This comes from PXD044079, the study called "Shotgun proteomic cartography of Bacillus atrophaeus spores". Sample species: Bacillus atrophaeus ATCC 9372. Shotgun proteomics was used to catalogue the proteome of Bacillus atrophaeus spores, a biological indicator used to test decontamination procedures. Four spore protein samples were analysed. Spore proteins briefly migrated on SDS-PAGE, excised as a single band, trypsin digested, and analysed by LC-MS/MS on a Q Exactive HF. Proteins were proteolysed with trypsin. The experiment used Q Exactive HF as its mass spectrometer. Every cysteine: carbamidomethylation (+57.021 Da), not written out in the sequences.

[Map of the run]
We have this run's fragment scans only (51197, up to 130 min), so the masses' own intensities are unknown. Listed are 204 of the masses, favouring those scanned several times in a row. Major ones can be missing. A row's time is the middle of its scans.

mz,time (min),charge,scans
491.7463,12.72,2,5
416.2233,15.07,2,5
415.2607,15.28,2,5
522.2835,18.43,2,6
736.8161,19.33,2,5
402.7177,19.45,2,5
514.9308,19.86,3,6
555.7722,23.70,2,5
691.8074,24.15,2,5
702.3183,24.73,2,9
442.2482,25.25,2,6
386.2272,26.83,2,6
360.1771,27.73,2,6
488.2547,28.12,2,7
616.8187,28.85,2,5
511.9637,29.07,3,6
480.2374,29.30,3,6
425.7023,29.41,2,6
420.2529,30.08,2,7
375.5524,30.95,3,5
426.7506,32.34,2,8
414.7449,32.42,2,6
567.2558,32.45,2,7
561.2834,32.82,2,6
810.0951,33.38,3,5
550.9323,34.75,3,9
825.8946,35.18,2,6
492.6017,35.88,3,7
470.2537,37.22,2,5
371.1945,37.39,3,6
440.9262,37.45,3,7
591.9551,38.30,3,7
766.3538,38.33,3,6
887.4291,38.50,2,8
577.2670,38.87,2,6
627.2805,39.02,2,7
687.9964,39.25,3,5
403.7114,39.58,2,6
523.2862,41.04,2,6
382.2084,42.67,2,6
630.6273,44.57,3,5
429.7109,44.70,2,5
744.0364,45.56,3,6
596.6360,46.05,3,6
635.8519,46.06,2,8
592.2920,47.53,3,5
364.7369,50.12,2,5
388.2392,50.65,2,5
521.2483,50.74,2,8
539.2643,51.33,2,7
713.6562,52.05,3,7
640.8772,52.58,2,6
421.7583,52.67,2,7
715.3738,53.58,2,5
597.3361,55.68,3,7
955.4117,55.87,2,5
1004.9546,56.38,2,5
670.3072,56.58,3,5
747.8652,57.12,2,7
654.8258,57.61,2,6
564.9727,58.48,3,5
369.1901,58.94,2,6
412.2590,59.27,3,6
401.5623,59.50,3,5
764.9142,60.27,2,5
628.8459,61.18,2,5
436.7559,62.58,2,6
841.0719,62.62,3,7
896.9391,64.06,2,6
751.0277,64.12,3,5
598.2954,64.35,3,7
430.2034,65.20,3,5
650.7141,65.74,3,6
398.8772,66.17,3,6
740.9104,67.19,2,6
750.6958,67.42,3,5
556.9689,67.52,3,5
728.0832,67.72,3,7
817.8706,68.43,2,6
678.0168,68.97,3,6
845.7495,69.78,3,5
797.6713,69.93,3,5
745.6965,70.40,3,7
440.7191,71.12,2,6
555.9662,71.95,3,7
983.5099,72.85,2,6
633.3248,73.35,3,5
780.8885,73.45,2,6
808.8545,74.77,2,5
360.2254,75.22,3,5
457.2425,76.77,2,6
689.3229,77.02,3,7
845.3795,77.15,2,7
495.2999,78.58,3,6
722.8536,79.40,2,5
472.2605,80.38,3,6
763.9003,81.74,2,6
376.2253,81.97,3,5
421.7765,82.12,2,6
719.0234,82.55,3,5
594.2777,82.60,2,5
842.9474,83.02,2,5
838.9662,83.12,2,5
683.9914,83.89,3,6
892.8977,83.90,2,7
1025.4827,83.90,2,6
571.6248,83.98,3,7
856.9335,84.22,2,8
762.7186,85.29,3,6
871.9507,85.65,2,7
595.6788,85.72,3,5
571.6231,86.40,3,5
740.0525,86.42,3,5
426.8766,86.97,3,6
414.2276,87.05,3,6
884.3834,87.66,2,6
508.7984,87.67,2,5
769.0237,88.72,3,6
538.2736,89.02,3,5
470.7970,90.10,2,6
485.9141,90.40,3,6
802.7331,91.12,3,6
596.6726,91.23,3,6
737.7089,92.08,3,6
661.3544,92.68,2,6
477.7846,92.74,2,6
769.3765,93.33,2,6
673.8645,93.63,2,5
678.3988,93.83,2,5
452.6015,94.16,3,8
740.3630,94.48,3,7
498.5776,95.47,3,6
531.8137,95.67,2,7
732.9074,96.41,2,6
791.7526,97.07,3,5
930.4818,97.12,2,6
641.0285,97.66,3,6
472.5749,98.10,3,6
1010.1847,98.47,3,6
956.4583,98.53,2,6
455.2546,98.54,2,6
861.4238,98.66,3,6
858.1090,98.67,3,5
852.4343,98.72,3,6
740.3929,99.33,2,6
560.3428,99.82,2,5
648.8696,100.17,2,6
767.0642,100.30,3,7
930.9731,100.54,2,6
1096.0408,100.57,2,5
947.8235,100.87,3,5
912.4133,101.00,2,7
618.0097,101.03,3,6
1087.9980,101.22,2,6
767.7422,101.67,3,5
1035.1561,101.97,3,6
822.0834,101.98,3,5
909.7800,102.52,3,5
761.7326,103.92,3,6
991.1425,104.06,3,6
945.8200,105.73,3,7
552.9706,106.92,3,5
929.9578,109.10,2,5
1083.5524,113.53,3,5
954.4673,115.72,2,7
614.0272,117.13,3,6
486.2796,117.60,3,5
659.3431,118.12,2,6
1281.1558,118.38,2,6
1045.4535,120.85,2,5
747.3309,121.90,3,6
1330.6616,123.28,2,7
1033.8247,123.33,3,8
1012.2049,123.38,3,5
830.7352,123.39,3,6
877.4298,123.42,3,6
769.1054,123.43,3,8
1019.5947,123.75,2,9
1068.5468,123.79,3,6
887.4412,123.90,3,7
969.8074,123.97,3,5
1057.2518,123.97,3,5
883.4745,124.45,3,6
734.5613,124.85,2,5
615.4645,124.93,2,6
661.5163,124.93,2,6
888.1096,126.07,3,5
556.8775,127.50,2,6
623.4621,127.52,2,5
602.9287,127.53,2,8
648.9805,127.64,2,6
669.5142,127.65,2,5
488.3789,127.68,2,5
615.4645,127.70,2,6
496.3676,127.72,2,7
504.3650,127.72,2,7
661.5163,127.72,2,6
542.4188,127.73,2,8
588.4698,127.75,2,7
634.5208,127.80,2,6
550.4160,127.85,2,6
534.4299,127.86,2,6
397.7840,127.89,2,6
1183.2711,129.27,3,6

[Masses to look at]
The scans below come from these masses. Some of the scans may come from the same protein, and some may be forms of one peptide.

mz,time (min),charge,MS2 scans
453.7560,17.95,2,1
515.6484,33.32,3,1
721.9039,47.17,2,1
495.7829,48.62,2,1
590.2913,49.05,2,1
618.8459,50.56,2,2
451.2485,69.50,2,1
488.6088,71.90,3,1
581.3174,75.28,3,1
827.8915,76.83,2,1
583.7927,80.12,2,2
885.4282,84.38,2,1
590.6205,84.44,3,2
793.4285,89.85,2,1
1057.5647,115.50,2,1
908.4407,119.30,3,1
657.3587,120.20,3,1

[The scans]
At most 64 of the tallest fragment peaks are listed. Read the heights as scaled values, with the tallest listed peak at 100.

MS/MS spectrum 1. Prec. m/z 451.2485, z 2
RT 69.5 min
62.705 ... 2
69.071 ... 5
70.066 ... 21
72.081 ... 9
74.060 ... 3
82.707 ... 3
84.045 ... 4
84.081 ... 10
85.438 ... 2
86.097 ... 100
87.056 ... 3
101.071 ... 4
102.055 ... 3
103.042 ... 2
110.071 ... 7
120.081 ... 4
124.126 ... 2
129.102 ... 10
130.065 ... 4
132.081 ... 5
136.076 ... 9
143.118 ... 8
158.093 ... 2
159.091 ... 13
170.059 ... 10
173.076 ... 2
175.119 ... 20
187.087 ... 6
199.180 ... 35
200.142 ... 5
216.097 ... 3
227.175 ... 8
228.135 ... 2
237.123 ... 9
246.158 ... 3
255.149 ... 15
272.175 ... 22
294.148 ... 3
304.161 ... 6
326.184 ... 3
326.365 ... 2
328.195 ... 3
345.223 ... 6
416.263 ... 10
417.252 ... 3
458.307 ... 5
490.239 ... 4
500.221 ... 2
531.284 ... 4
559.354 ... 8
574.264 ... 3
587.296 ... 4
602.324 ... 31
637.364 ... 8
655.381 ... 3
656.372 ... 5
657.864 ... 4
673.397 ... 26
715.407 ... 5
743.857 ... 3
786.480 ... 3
Peaks accounted for: {"175.119": "y1 +R", "416.263": "y3 +QL", "531.284": "y4 +D", "602.324": "y5 +A", "715.407": "y6 +I", "158.093": "y1-NH3", "272.175": "a2", "84.045": "imm. Q-NH3", "86.097": "imm. L/I", "101.071": "imm. Q", "159.091": "imm. W"}
Peptide candidates: {"WIADQLR": 0.99}
Probable second peptide in the scan: IINTILGR, charge 2, m/z 450.29; its peaks: b2 227.175, y3 345.223, y4 458.307, y5 559.354, y6 673.397, y7 786.480

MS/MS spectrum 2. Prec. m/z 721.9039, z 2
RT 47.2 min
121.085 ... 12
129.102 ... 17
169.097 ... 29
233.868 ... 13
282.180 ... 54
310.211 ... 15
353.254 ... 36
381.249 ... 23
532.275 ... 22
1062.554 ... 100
Peaks accounted for: {"532.275": "y6", "1062.554": "y11", "169.097": "b2 +AP", "282.180": "b3 +L", "381.249": "b4 +V", "129.102": "y1-H2O", "353.254": "a4", "310.211": "int PLV"}
Peptide candidates: {"APLVPAAYKGPSSGK": 0.90}

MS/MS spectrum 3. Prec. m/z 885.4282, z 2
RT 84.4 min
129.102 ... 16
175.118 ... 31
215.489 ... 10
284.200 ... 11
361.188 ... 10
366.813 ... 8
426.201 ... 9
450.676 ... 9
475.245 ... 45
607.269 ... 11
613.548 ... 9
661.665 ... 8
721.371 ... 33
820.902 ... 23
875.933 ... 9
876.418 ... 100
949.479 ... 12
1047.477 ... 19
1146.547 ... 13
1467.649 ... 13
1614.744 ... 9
Peaks accounted for: {"175.118": "y1 +R", "721.371": "y5", "949.479": "y7 +ID", "475.245": "y7++", "820.902": "y14++", "607.269": "b6", "1047.477": "y8-NH3", "1146.547": "y9-NH3", "426.201": "b5-H2O", "876.418": "precursor-H2O++"}
Peptide candidates: {"EGVSAYVDIDRFNER": 0.90}

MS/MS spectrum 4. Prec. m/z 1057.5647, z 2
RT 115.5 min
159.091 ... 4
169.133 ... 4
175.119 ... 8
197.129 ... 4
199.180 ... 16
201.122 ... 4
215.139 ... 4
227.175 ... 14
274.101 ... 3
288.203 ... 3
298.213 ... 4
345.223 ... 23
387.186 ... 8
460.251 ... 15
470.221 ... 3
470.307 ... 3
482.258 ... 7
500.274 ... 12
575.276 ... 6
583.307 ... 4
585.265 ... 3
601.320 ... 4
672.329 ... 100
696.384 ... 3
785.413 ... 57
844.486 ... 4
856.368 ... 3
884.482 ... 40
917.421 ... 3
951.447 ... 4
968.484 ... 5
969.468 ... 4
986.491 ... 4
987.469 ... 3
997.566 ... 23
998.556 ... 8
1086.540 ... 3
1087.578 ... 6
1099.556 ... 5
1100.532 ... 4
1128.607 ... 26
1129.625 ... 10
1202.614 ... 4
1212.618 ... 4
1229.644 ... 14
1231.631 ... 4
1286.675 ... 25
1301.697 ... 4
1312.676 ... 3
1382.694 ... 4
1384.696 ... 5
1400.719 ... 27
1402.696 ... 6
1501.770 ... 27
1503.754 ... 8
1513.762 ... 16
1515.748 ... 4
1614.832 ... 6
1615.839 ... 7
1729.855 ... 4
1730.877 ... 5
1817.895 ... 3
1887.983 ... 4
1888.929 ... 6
Peaks accounted for: {"175.119": "y1 +R", "345.223": "y3 +LG", "460.251": "y4 +D", "575.276": "y5 +D", "672.329": "y6 +P", "785.413": "y7 +L", "884.482": "y8 +V", "997.566": "y9 +I", "1128.607": "y10 +M", "1229.644": "y11 +T", "1286.675": "y12 +G", "1400.719": "y13 +N", "1501.770": "y14 +T", "227.175": "b2 +LI", "298.213": "b3 +A", "500.274": "b5 +SD", "482.258": "b5-H2O", "696.384": "b7-H2O", "1100.532": "b11-NH3", "1212.618": "b12-H2O", "1312.676": "b13-NH3", "199.180": "a2", "197.129": "int LT-H2O", "215.139": "int LT", "274.101": "int ASD", "387.186": "int IASD"}
Peptide candidates: {"LIASDLTNGTMIVLPDDLGR": 0.99}

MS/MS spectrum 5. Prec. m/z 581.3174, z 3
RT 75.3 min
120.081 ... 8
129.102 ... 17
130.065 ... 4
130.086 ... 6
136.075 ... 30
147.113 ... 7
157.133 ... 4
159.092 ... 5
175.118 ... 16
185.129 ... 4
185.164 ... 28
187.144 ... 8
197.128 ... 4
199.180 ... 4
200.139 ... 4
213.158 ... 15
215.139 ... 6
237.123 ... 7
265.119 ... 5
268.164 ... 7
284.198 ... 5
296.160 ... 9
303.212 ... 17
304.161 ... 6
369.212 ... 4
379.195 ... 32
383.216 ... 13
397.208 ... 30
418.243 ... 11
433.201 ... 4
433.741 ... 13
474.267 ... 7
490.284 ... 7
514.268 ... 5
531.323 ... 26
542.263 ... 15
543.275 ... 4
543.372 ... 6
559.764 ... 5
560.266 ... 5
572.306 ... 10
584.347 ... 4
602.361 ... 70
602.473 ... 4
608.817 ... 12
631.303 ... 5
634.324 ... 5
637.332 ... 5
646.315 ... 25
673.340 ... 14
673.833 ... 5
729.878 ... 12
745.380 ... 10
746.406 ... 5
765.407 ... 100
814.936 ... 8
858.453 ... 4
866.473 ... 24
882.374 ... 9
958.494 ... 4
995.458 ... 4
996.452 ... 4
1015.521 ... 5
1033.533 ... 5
Peaks accounted for: {"175.118": "y1 +R", "543.372": "y4 +VIR", "608.817": "y10++", "673.340": "y11++ +E", "729.878": "y12++ +L", "765.407": "y13++ +A", "814.936": "y14++ +V", "213.158": "b2 +LV", "284.198": "b3 +A", "185.164": "a2"}
Peptide candidates: {"LVALESEQDVDVIRR": 0.99}
Probable second peptide in the scan: VEHTDWNLVNVEER, charge 3, m/z 580.62; its peaks: y2 304.161, y3 433.201, y5 646.315, y6 745.380, b7 882.374, b8 995.458

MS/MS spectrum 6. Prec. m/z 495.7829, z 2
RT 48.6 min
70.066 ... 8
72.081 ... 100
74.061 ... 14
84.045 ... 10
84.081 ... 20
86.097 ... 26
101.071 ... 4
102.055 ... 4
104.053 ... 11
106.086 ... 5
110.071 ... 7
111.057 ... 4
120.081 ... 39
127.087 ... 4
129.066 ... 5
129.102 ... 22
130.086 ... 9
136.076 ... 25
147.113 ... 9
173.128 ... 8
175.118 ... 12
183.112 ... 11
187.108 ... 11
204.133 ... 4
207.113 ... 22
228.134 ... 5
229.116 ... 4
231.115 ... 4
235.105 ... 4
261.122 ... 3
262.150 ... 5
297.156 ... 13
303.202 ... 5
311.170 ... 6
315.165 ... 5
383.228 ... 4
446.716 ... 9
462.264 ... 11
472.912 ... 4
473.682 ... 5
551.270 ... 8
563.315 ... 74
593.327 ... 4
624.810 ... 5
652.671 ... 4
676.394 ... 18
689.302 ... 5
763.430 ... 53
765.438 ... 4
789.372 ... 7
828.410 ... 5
Peaks accounted for: {"175.118": "y1 +R", "262.150": "y2 +S", "462.264": "y4 +TV", "563.315": "y5 +T", "676.394": "y6 +I", "763.430": "y7 +S", "129.066": "b2 +AG", "228.134": "b3 +V", "315.165": "b4 +S", "111.057": "b2-H2O", "297.156": "b4-H2O", "101.071": "a2", "187.108": "int VS", "72.081": "imm. V", "74.061": "imm. T", "86.097": "imm. L/I"}
Peptide candidates: {"AGVSITTVSR": 0.99}

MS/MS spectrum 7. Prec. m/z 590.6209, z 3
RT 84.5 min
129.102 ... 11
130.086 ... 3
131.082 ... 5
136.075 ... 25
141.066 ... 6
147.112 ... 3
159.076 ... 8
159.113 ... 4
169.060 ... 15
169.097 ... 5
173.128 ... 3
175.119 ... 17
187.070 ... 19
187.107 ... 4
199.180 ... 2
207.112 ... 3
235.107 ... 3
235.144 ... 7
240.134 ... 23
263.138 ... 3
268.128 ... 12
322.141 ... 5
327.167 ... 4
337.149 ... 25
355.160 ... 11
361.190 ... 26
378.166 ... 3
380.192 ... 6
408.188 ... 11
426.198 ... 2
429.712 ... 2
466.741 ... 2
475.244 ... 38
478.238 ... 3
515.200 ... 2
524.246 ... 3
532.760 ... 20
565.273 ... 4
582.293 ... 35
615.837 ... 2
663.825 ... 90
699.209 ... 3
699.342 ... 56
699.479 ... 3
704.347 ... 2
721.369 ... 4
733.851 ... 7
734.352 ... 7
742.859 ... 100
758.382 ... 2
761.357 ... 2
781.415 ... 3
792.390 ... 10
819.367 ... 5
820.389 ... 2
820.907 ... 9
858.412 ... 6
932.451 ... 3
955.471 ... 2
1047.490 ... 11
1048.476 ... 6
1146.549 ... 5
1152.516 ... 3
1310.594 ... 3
The same neutral mass as scan 3, in a different charge state and at about the same time. Recurring here: that scan's y1, y5, y7++ and y14++.
Peaks accounted for: {"175.119": "y1 +R", "565.273": "y4 +FNE", "721.369": "y5 +R", "361.190": "y5++", "475.244": "y7++ +ID", "532.760": "y8++ +D", "582.293": "y9++ +V", "663.825": "y10++ +Y", "699.342": "y11++ +A", "742.859": "y12++ +S", "792.390": "y13++ +V", "820.907": "y14++ +G", "187.070": "b2 +EG", "733.851": "b13++", "704.347": "y5-NH3", "819.367": "y6-NH3", "932.451": "y7-NH3", "1047.490": "y8-NH3", "524.246": "y8-NH3++", "1146.549": "y9-NH3", "734.352": "y12-NH3++", "169.060": "b2-H2O", "268.128": "b3-H2O", "355.160": "b4-H2O", "426.198": "b5-H2O", "159.076": "a2", "159.113": "int VS-CO", "169.097": "int VS-H2O", "187.107": "int VS", "207.112": "int AY-CO", "235.107": "int AY", "235.144": "int YV-CO", "263.138": "int YV", "322.141": "int SAY", "378.166": "int YVD", "136.075": "imm. Y"}
Peptide candidates: {"EGVSAYVDIDRFNER": 0.99}

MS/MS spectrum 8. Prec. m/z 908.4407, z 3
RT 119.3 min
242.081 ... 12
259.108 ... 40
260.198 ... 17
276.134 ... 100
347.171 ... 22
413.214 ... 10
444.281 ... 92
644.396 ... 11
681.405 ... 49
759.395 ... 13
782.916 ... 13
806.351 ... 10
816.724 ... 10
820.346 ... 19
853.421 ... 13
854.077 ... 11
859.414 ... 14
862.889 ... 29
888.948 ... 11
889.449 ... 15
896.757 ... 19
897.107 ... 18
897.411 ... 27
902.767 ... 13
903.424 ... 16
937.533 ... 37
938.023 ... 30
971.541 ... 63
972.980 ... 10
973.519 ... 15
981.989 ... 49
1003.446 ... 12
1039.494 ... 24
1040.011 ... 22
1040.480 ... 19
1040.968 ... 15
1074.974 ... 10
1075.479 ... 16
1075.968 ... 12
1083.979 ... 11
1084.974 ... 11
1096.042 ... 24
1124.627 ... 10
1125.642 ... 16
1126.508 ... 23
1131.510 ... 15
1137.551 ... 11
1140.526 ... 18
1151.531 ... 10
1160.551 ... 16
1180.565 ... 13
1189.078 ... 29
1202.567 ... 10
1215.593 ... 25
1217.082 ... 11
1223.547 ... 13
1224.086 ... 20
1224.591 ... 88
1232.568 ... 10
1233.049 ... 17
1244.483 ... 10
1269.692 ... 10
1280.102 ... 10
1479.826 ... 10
Peaks accounted for: none
Peptide candidates: no reliable match

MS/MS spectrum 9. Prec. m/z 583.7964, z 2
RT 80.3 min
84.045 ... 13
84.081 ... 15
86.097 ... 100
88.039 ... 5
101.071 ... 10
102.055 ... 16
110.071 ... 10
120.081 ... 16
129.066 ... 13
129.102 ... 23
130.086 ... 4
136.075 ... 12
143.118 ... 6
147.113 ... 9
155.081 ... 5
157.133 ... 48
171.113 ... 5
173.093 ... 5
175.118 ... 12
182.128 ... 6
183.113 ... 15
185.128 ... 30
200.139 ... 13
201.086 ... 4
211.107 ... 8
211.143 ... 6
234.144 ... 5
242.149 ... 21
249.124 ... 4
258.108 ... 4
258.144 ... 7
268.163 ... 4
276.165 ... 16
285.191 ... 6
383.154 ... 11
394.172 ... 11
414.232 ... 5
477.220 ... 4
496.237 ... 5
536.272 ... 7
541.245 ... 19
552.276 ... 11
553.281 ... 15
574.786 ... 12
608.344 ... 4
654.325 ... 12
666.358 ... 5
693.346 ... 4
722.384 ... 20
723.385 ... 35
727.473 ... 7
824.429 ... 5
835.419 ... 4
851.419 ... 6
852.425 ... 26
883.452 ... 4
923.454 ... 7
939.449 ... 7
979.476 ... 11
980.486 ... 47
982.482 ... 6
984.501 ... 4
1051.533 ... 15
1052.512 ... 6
Peaks accounted for: {"147.113": "y1 +K", "234.144": "y2 +S", "394.172": "y3 +C", "541.245": "y4 +F", "654.325": "y5 +I", "824.429": "y7 +GL", "939.449": "y8 +D", "129.102": "y1-H2O", "130.086": "y1-NH3", "211.107": "b2-NH3", "383.154": "b4-NH3", "496.237": "b5-NH3", "608.344": "b6-H2O", "101.071": "a1", "200.139": "a2", "574.786": "precursor-H2O++", "84.045": "imm. Q-NH3", "84.081": "imm. K-NH3", "86.097": "imm. L/I", "88.039": "imm. D", "120.081": "imm. F"}
Peptide candidates: {"QVDGLIFCSK": 0.99}
Probable second peptide in the scan: LAGAEGLFETR, charge 2, m/z 582.31; its peaks: y1 175.118, b2 185.128, b3 242.149, y2 276.165, y4 552.276, y6 722.384, y7 851.419, y9 979.476

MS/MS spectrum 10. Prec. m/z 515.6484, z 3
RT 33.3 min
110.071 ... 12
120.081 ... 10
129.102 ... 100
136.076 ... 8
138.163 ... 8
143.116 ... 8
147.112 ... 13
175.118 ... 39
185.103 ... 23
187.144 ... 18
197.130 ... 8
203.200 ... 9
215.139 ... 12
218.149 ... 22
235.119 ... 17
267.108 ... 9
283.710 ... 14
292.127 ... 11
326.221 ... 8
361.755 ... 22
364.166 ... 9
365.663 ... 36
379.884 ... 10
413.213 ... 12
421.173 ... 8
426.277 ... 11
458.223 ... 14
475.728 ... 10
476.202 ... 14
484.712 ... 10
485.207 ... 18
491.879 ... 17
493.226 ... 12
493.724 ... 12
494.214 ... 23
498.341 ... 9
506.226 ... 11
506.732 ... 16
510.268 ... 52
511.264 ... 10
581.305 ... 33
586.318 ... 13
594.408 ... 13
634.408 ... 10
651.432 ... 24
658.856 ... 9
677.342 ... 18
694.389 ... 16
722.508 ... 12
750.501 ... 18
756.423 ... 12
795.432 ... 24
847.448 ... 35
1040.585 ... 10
Peaks accounted for: {"147.112": "y1 +K", "413.213": "y3 +HE", "510.268": "y4 +P", "581.305": "y5 +A", "694.389": "y6 +L", "795.432": "y7 +T", "594.408": "b5", "651.432": "b6 +G", "326.221": "b6++", "750.501": "b7 +V", "426.277": "b8++ +T", "129.102": "y1-H2O", "634.408": "b6-NH3", "722.508": "a7", "110.071": "imm. H"}
Peptide candidates: {"KRPVIGVTLAPHEK": 0.99}
Probable second peptide in the scan: TKEGVAIGLSEKDAK, charge 3, m/z 515.95; its peaks: y2 218.149, b6 586.318, y6 677.342, b8 756.423, y8 847.448

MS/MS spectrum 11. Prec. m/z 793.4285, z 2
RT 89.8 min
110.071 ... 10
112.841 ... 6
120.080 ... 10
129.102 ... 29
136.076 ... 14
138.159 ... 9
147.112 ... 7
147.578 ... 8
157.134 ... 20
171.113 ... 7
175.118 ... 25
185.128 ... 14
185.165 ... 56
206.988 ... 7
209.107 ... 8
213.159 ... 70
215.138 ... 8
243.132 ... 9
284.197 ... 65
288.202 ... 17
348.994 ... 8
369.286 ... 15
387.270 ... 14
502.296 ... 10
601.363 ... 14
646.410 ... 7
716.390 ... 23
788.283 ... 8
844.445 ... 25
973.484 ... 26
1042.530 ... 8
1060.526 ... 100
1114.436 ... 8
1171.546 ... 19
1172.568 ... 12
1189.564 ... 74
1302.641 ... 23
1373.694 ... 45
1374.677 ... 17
Compared with scan 5, the neutral mass is about 156.09 Da lighter. Recurring here: scan 5's b2, b3 and y1.
Peaks accounted for: {"175.118": "y1 +R", "288.202": "y2 +I", "387.270": "y3 +V", "502.296": "y4 +D", "601.363": "y5 +V", "716.390": "y6 +D", "844.445": "y7 +Q", "973.484": "y8 +E", "1060.526": "y9 +S", "1189.564": "y10 +E", "1302.641": "y11 +L", "1373.694": "y12 +A", "213.159": "b2 +LV", "284.197": "b3 +A", "1171.546": "y10-H2O", "185.165": "a2", "157.134": "int AL-CO", "171.113": "int VA", "185.128": "int AL", "215.138": "int LE-CO", "243.132": "int LE"}
Peptide candidates: {"LVALESEQDVDVIR": 0.99}

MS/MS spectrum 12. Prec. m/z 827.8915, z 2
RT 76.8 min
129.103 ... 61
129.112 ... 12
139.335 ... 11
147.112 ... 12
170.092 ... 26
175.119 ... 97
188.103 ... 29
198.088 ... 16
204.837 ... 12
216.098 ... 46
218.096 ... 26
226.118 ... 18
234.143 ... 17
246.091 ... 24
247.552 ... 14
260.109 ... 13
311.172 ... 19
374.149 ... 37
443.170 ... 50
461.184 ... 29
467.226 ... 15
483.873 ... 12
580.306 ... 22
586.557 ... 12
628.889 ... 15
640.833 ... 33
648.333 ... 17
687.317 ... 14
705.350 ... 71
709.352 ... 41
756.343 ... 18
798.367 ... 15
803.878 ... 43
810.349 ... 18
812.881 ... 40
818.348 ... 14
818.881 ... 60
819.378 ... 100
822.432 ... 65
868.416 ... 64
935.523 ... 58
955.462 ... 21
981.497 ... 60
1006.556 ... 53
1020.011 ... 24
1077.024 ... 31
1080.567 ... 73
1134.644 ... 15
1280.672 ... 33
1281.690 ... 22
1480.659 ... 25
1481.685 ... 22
Peaks accounted for: none
Peptide candidates: no confident match
Seems to contain ions of: NTLDKDNTENSDKALLEIYER, charge 3, m/z 827.74; its peaks: y1 175.119, b2 216.098, y3 467.226, y4 580.306, y5 709.352, y6 822.432, y7 935.523, y8 1006.556, y9 1134.644

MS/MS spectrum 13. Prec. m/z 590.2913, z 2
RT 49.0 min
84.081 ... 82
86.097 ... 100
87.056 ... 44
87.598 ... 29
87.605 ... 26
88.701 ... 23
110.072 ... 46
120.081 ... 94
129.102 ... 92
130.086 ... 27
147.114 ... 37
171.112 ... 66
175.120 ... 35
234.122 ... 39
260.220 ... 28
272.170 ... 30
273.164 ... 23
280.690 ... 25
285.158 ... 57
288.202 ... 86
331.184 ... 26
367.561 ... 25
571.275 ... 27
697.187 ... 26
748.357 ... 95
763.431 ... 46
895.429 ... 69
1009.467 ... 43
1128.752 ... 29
Peaks accounted for: {"175.120": "y1 +R", "288.202": "y2 +L", "748.357": "y7", "895.429": "y8 +F", "1009.467": "y9 +N", "171.112": "b2 +VA", "285.158": "b3 +N", "86.097": "imm. L/I", "87.056": "imm. N", "120.081": "imm. F"}
Peptide candidates: {"VANFGNSSDLR": 0.99}

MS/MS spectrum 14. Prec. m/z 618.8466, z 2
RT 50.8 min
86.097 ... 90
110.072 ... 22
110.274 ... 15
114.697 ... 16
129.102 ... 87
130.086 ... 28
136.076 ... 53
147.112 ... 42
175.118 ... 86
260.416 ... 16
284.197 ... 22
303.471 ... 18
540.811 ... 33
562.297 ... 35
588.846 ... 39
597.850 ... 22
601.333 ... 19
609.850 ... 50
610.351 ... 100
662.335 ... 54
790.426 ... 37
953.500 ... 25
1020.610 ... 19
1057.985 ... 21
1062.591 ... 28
Peaks accounted for: {"147.112": "y1 +K", "662.335": "y6", "790.426": "y7 +K", "953.500": "y8 +Y", "562.297": "y10++ +GL", "284.197": "b3 +LGL", "129.102": "y1-H2O", "130.086": "y1-NH3", "86.097": "imm. L/I", "136.076": "imm. Y"}
Peptide candidates: {"LGLYKGDTLEK": 0.99}

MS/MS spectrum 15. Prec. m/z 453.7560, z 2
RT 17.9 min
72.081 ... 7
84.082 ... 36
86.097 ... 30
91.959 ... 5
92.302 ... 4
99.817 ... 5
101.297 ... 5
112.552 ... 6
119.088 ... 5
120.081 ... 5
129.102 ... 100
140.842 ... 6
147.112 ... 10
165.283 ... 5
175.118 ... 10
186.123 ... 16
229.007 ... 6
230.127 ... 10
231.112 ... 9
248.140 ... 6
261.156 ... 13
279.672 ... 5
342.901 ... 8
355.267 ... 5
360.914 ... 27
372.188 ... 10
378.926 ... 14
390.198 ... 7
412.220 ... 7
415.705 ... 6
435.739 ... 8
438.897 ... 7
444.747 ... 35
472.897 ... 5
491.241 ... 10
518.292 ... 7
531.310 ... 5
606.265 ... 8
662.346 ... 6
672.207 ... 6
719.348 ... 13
Peaks accounted for: {"147.112": "y1 +K", "261.156": "y2 +N", "390.198": "y3 +E", "518.292": "y4 +K", "129.102": "y1-H2O", "372.188": "b3-NH3", "248.140": "a2", "444.747": "precursor-H2O++", "84.082": "imm. K-NH3", "86.097": "imm. L/I", "120.081": "imm. F"}
Peptide candidates: {"QFLKENK": 0.65, "none of these": 0.35}

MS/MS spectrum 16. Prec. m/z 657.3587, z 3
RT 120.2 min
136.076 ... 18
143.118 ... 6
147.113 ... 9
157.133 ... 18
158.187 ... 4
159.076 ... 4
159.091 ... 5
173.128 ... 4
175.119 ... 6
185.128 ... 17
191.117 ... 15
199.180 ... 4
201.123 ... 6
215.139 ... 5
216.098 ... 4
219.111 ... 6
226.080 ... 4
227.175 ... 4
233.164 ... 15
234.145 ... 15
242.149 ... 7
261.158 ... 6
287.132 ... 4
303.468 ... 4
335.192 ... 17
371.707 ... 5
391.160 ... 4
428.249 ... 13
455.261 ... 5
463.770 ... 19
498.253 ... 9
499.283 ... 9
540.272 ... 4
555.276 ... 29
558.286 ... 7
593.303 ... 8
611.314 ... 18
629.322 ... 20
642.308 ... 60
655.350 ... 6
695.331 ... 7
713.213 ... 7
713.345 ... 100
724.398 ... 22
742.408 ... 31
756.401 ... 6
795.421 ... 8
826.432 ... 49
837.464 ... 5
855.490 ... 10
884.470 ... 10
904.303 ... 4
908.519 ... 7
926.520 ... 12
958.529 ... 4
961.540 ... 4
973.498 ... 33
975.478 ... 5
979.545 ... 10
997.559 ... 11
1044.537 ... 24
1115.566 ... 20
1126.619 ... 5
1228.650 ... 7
Peaks accounted for: {"147.113": "y1 +K", "234.145": "y2 +S", "335.192": "y3 +T", "498.253": "y4 +Y", "555.276": "y5 +G", "642.308": "y6 +S", "713.345": "y7 +A", "826.432": "y8 +I", "973.498": "y9 +F", "1044.537": "y10 +A", "1115.566": "y11 +A", "1228.650": "y12 +I", "185.128": "b2 +LA", "242.149": "b3 +G", "558.286": "b7", "629.322": "b8 +A", "742.408": "b9 +I", "855.490": "b10 +I", "926.520": "b11 +A", "997.559": "b12 +A", "695.331": "y7-H2O", "884.470": "y19-H2O++", "540.272": "b7-H2O", "611.314": "b8-H2O", "724.398": "b9-H2O", "908.519": "b11-H2O", "979.545": "b12-H2O", "1126.619": "b13-H2O", "157.133": "a2", "159.076": "int GT", "191.117": "int AF-CO", "199.180": "int II-CO", "216.098": "int SAG", "219.111": "int AF", "227.175": "int II", "233.164": "int FI-CO", "261.158": "int FI", "287.132": "int SAGA", "136.076": "imm. Y"}
Peptide candidates: {"LAGTSAGAIIAAFIASGYTSK": 0.99}

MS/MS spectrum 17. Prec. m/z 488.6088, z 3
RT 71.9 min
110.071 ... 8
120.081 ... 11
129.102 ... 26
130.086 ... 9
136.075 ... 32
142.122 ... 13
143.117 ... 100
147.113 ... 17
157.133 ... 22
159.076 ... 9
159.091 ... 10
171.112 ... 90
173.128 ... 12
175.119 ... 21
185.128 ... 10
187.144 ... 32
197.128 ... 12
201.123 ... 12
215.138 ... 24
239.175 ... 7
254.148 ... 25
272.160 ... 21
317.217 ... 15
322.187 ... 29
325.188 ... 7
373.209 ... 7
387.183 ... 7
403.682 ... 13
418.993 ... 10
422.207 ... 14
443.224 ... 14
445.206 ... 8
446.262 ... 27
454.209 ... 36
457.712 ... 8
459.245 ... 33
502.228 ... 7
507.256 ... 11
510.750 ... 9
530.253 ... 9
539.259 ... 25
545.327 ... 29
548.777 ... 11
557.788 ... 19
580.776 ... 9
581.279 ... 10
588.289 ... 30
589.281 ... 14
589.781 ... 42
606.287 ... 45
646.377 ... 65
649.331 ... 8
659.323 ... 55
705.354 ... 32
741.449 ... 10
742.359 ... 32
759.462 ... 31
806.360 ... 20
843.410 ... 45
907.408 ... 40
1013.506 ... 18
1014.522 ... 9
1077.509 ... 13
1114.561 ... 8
Peaks accounted for: none
Peptide candidates: unassigned
Seems to contain ions of: VALTGLTM(ox)AEHFR, charge 3, m/z 487.92; its peaks: b2 171.112, y1 175.119, y2 322.187, y3 459.245, y4 588.289, y5 659.323, y6 806.360, y7 907.408, y9 1077.509

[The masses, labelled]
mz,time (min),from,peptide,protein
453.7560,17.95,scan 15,QFLKENK (uncertain),-
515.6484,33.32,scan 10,KRPVIGVTLAPHEK,PNPLA domain-containing protein (A0ABM5LYP4)
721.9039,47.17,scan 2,APLVPAAYKGPSSGK,1-acyl-sn-glycerol-3-phosphate acyltransferase (A0ABM5LUF7)
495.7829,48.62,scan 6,AGVSITTVSR,LacI family transcriptional regulator (A0ABN3Z788)
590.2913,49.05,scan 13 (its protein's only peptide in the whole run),VANFGNSSDLR,"Membrane bound serine protease Do, quality control protease (Heat-shock protein) (A0ABM5LVJ3) (rests on one peptide)"
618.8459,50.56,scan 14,LGLYKGDTLEK,PNPLA domain-containing protein (A0ABM5LYP4)
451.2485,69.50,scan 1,WIADQLR,PNPLA domain-containing protein (A0ABM5LYP4)
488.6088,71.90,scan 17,unknown,-
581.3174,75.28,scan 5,LVALESEQDVDVIRR,Transcription regulator TrmB N-terminal domain-containing protein (A0ABM5LT67)
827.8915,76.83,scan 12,unknown,-
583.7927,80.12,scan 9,QVDGLIFCSK,LacI family transcriptional regulator (A0ABN3Z788)
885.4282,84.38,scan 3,EGVSAYVDIDRFNER,Acetyltransferase (A0ABN3ZB31)
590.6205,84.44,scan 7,EGVSAYVDIDRFNER,Acetyltransferase (A0ABN3ZB31)
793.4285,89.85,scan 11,LVALESEQDVDVIR,Transcription regulator TrmB N-terminal domain-containing protein (A0ABM5LT67)
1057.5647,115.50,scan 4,LIASDLTNGTMIVLPDDLGR,PNPLA domain-containing protein (A0ABM5LYP4)
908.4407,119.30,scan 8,unknown,-
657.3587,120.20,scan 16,LAGTSAGAIIAAFIASGYTSK,PNPLA domain-containing protein (A0ABM5LYP4)

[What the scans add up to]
- Scans 1, 4, 10, 14 and 16: 5 peptides of PNPLA domain-containing protein (BATR1942_10570, A0ABM5LYP4). These scans cover residues 34-54, 90-107, 124-143 and 200-213 of its 291 residues.
- Scans 5 and 11: 2 peptides of Transcription regulator TrmB N-terminal domain-containing protein (BATR1942_00465, A0ABM5LT67). These scans cover residues 96-110 of its 269 residues.
- Scans 6 and 9: 2 peptides of LacI family transcriptional regulator (BATR1942_04700, A0ABN3Z788). These scans cover residues 11-20 and 115-124 of its 321 residues.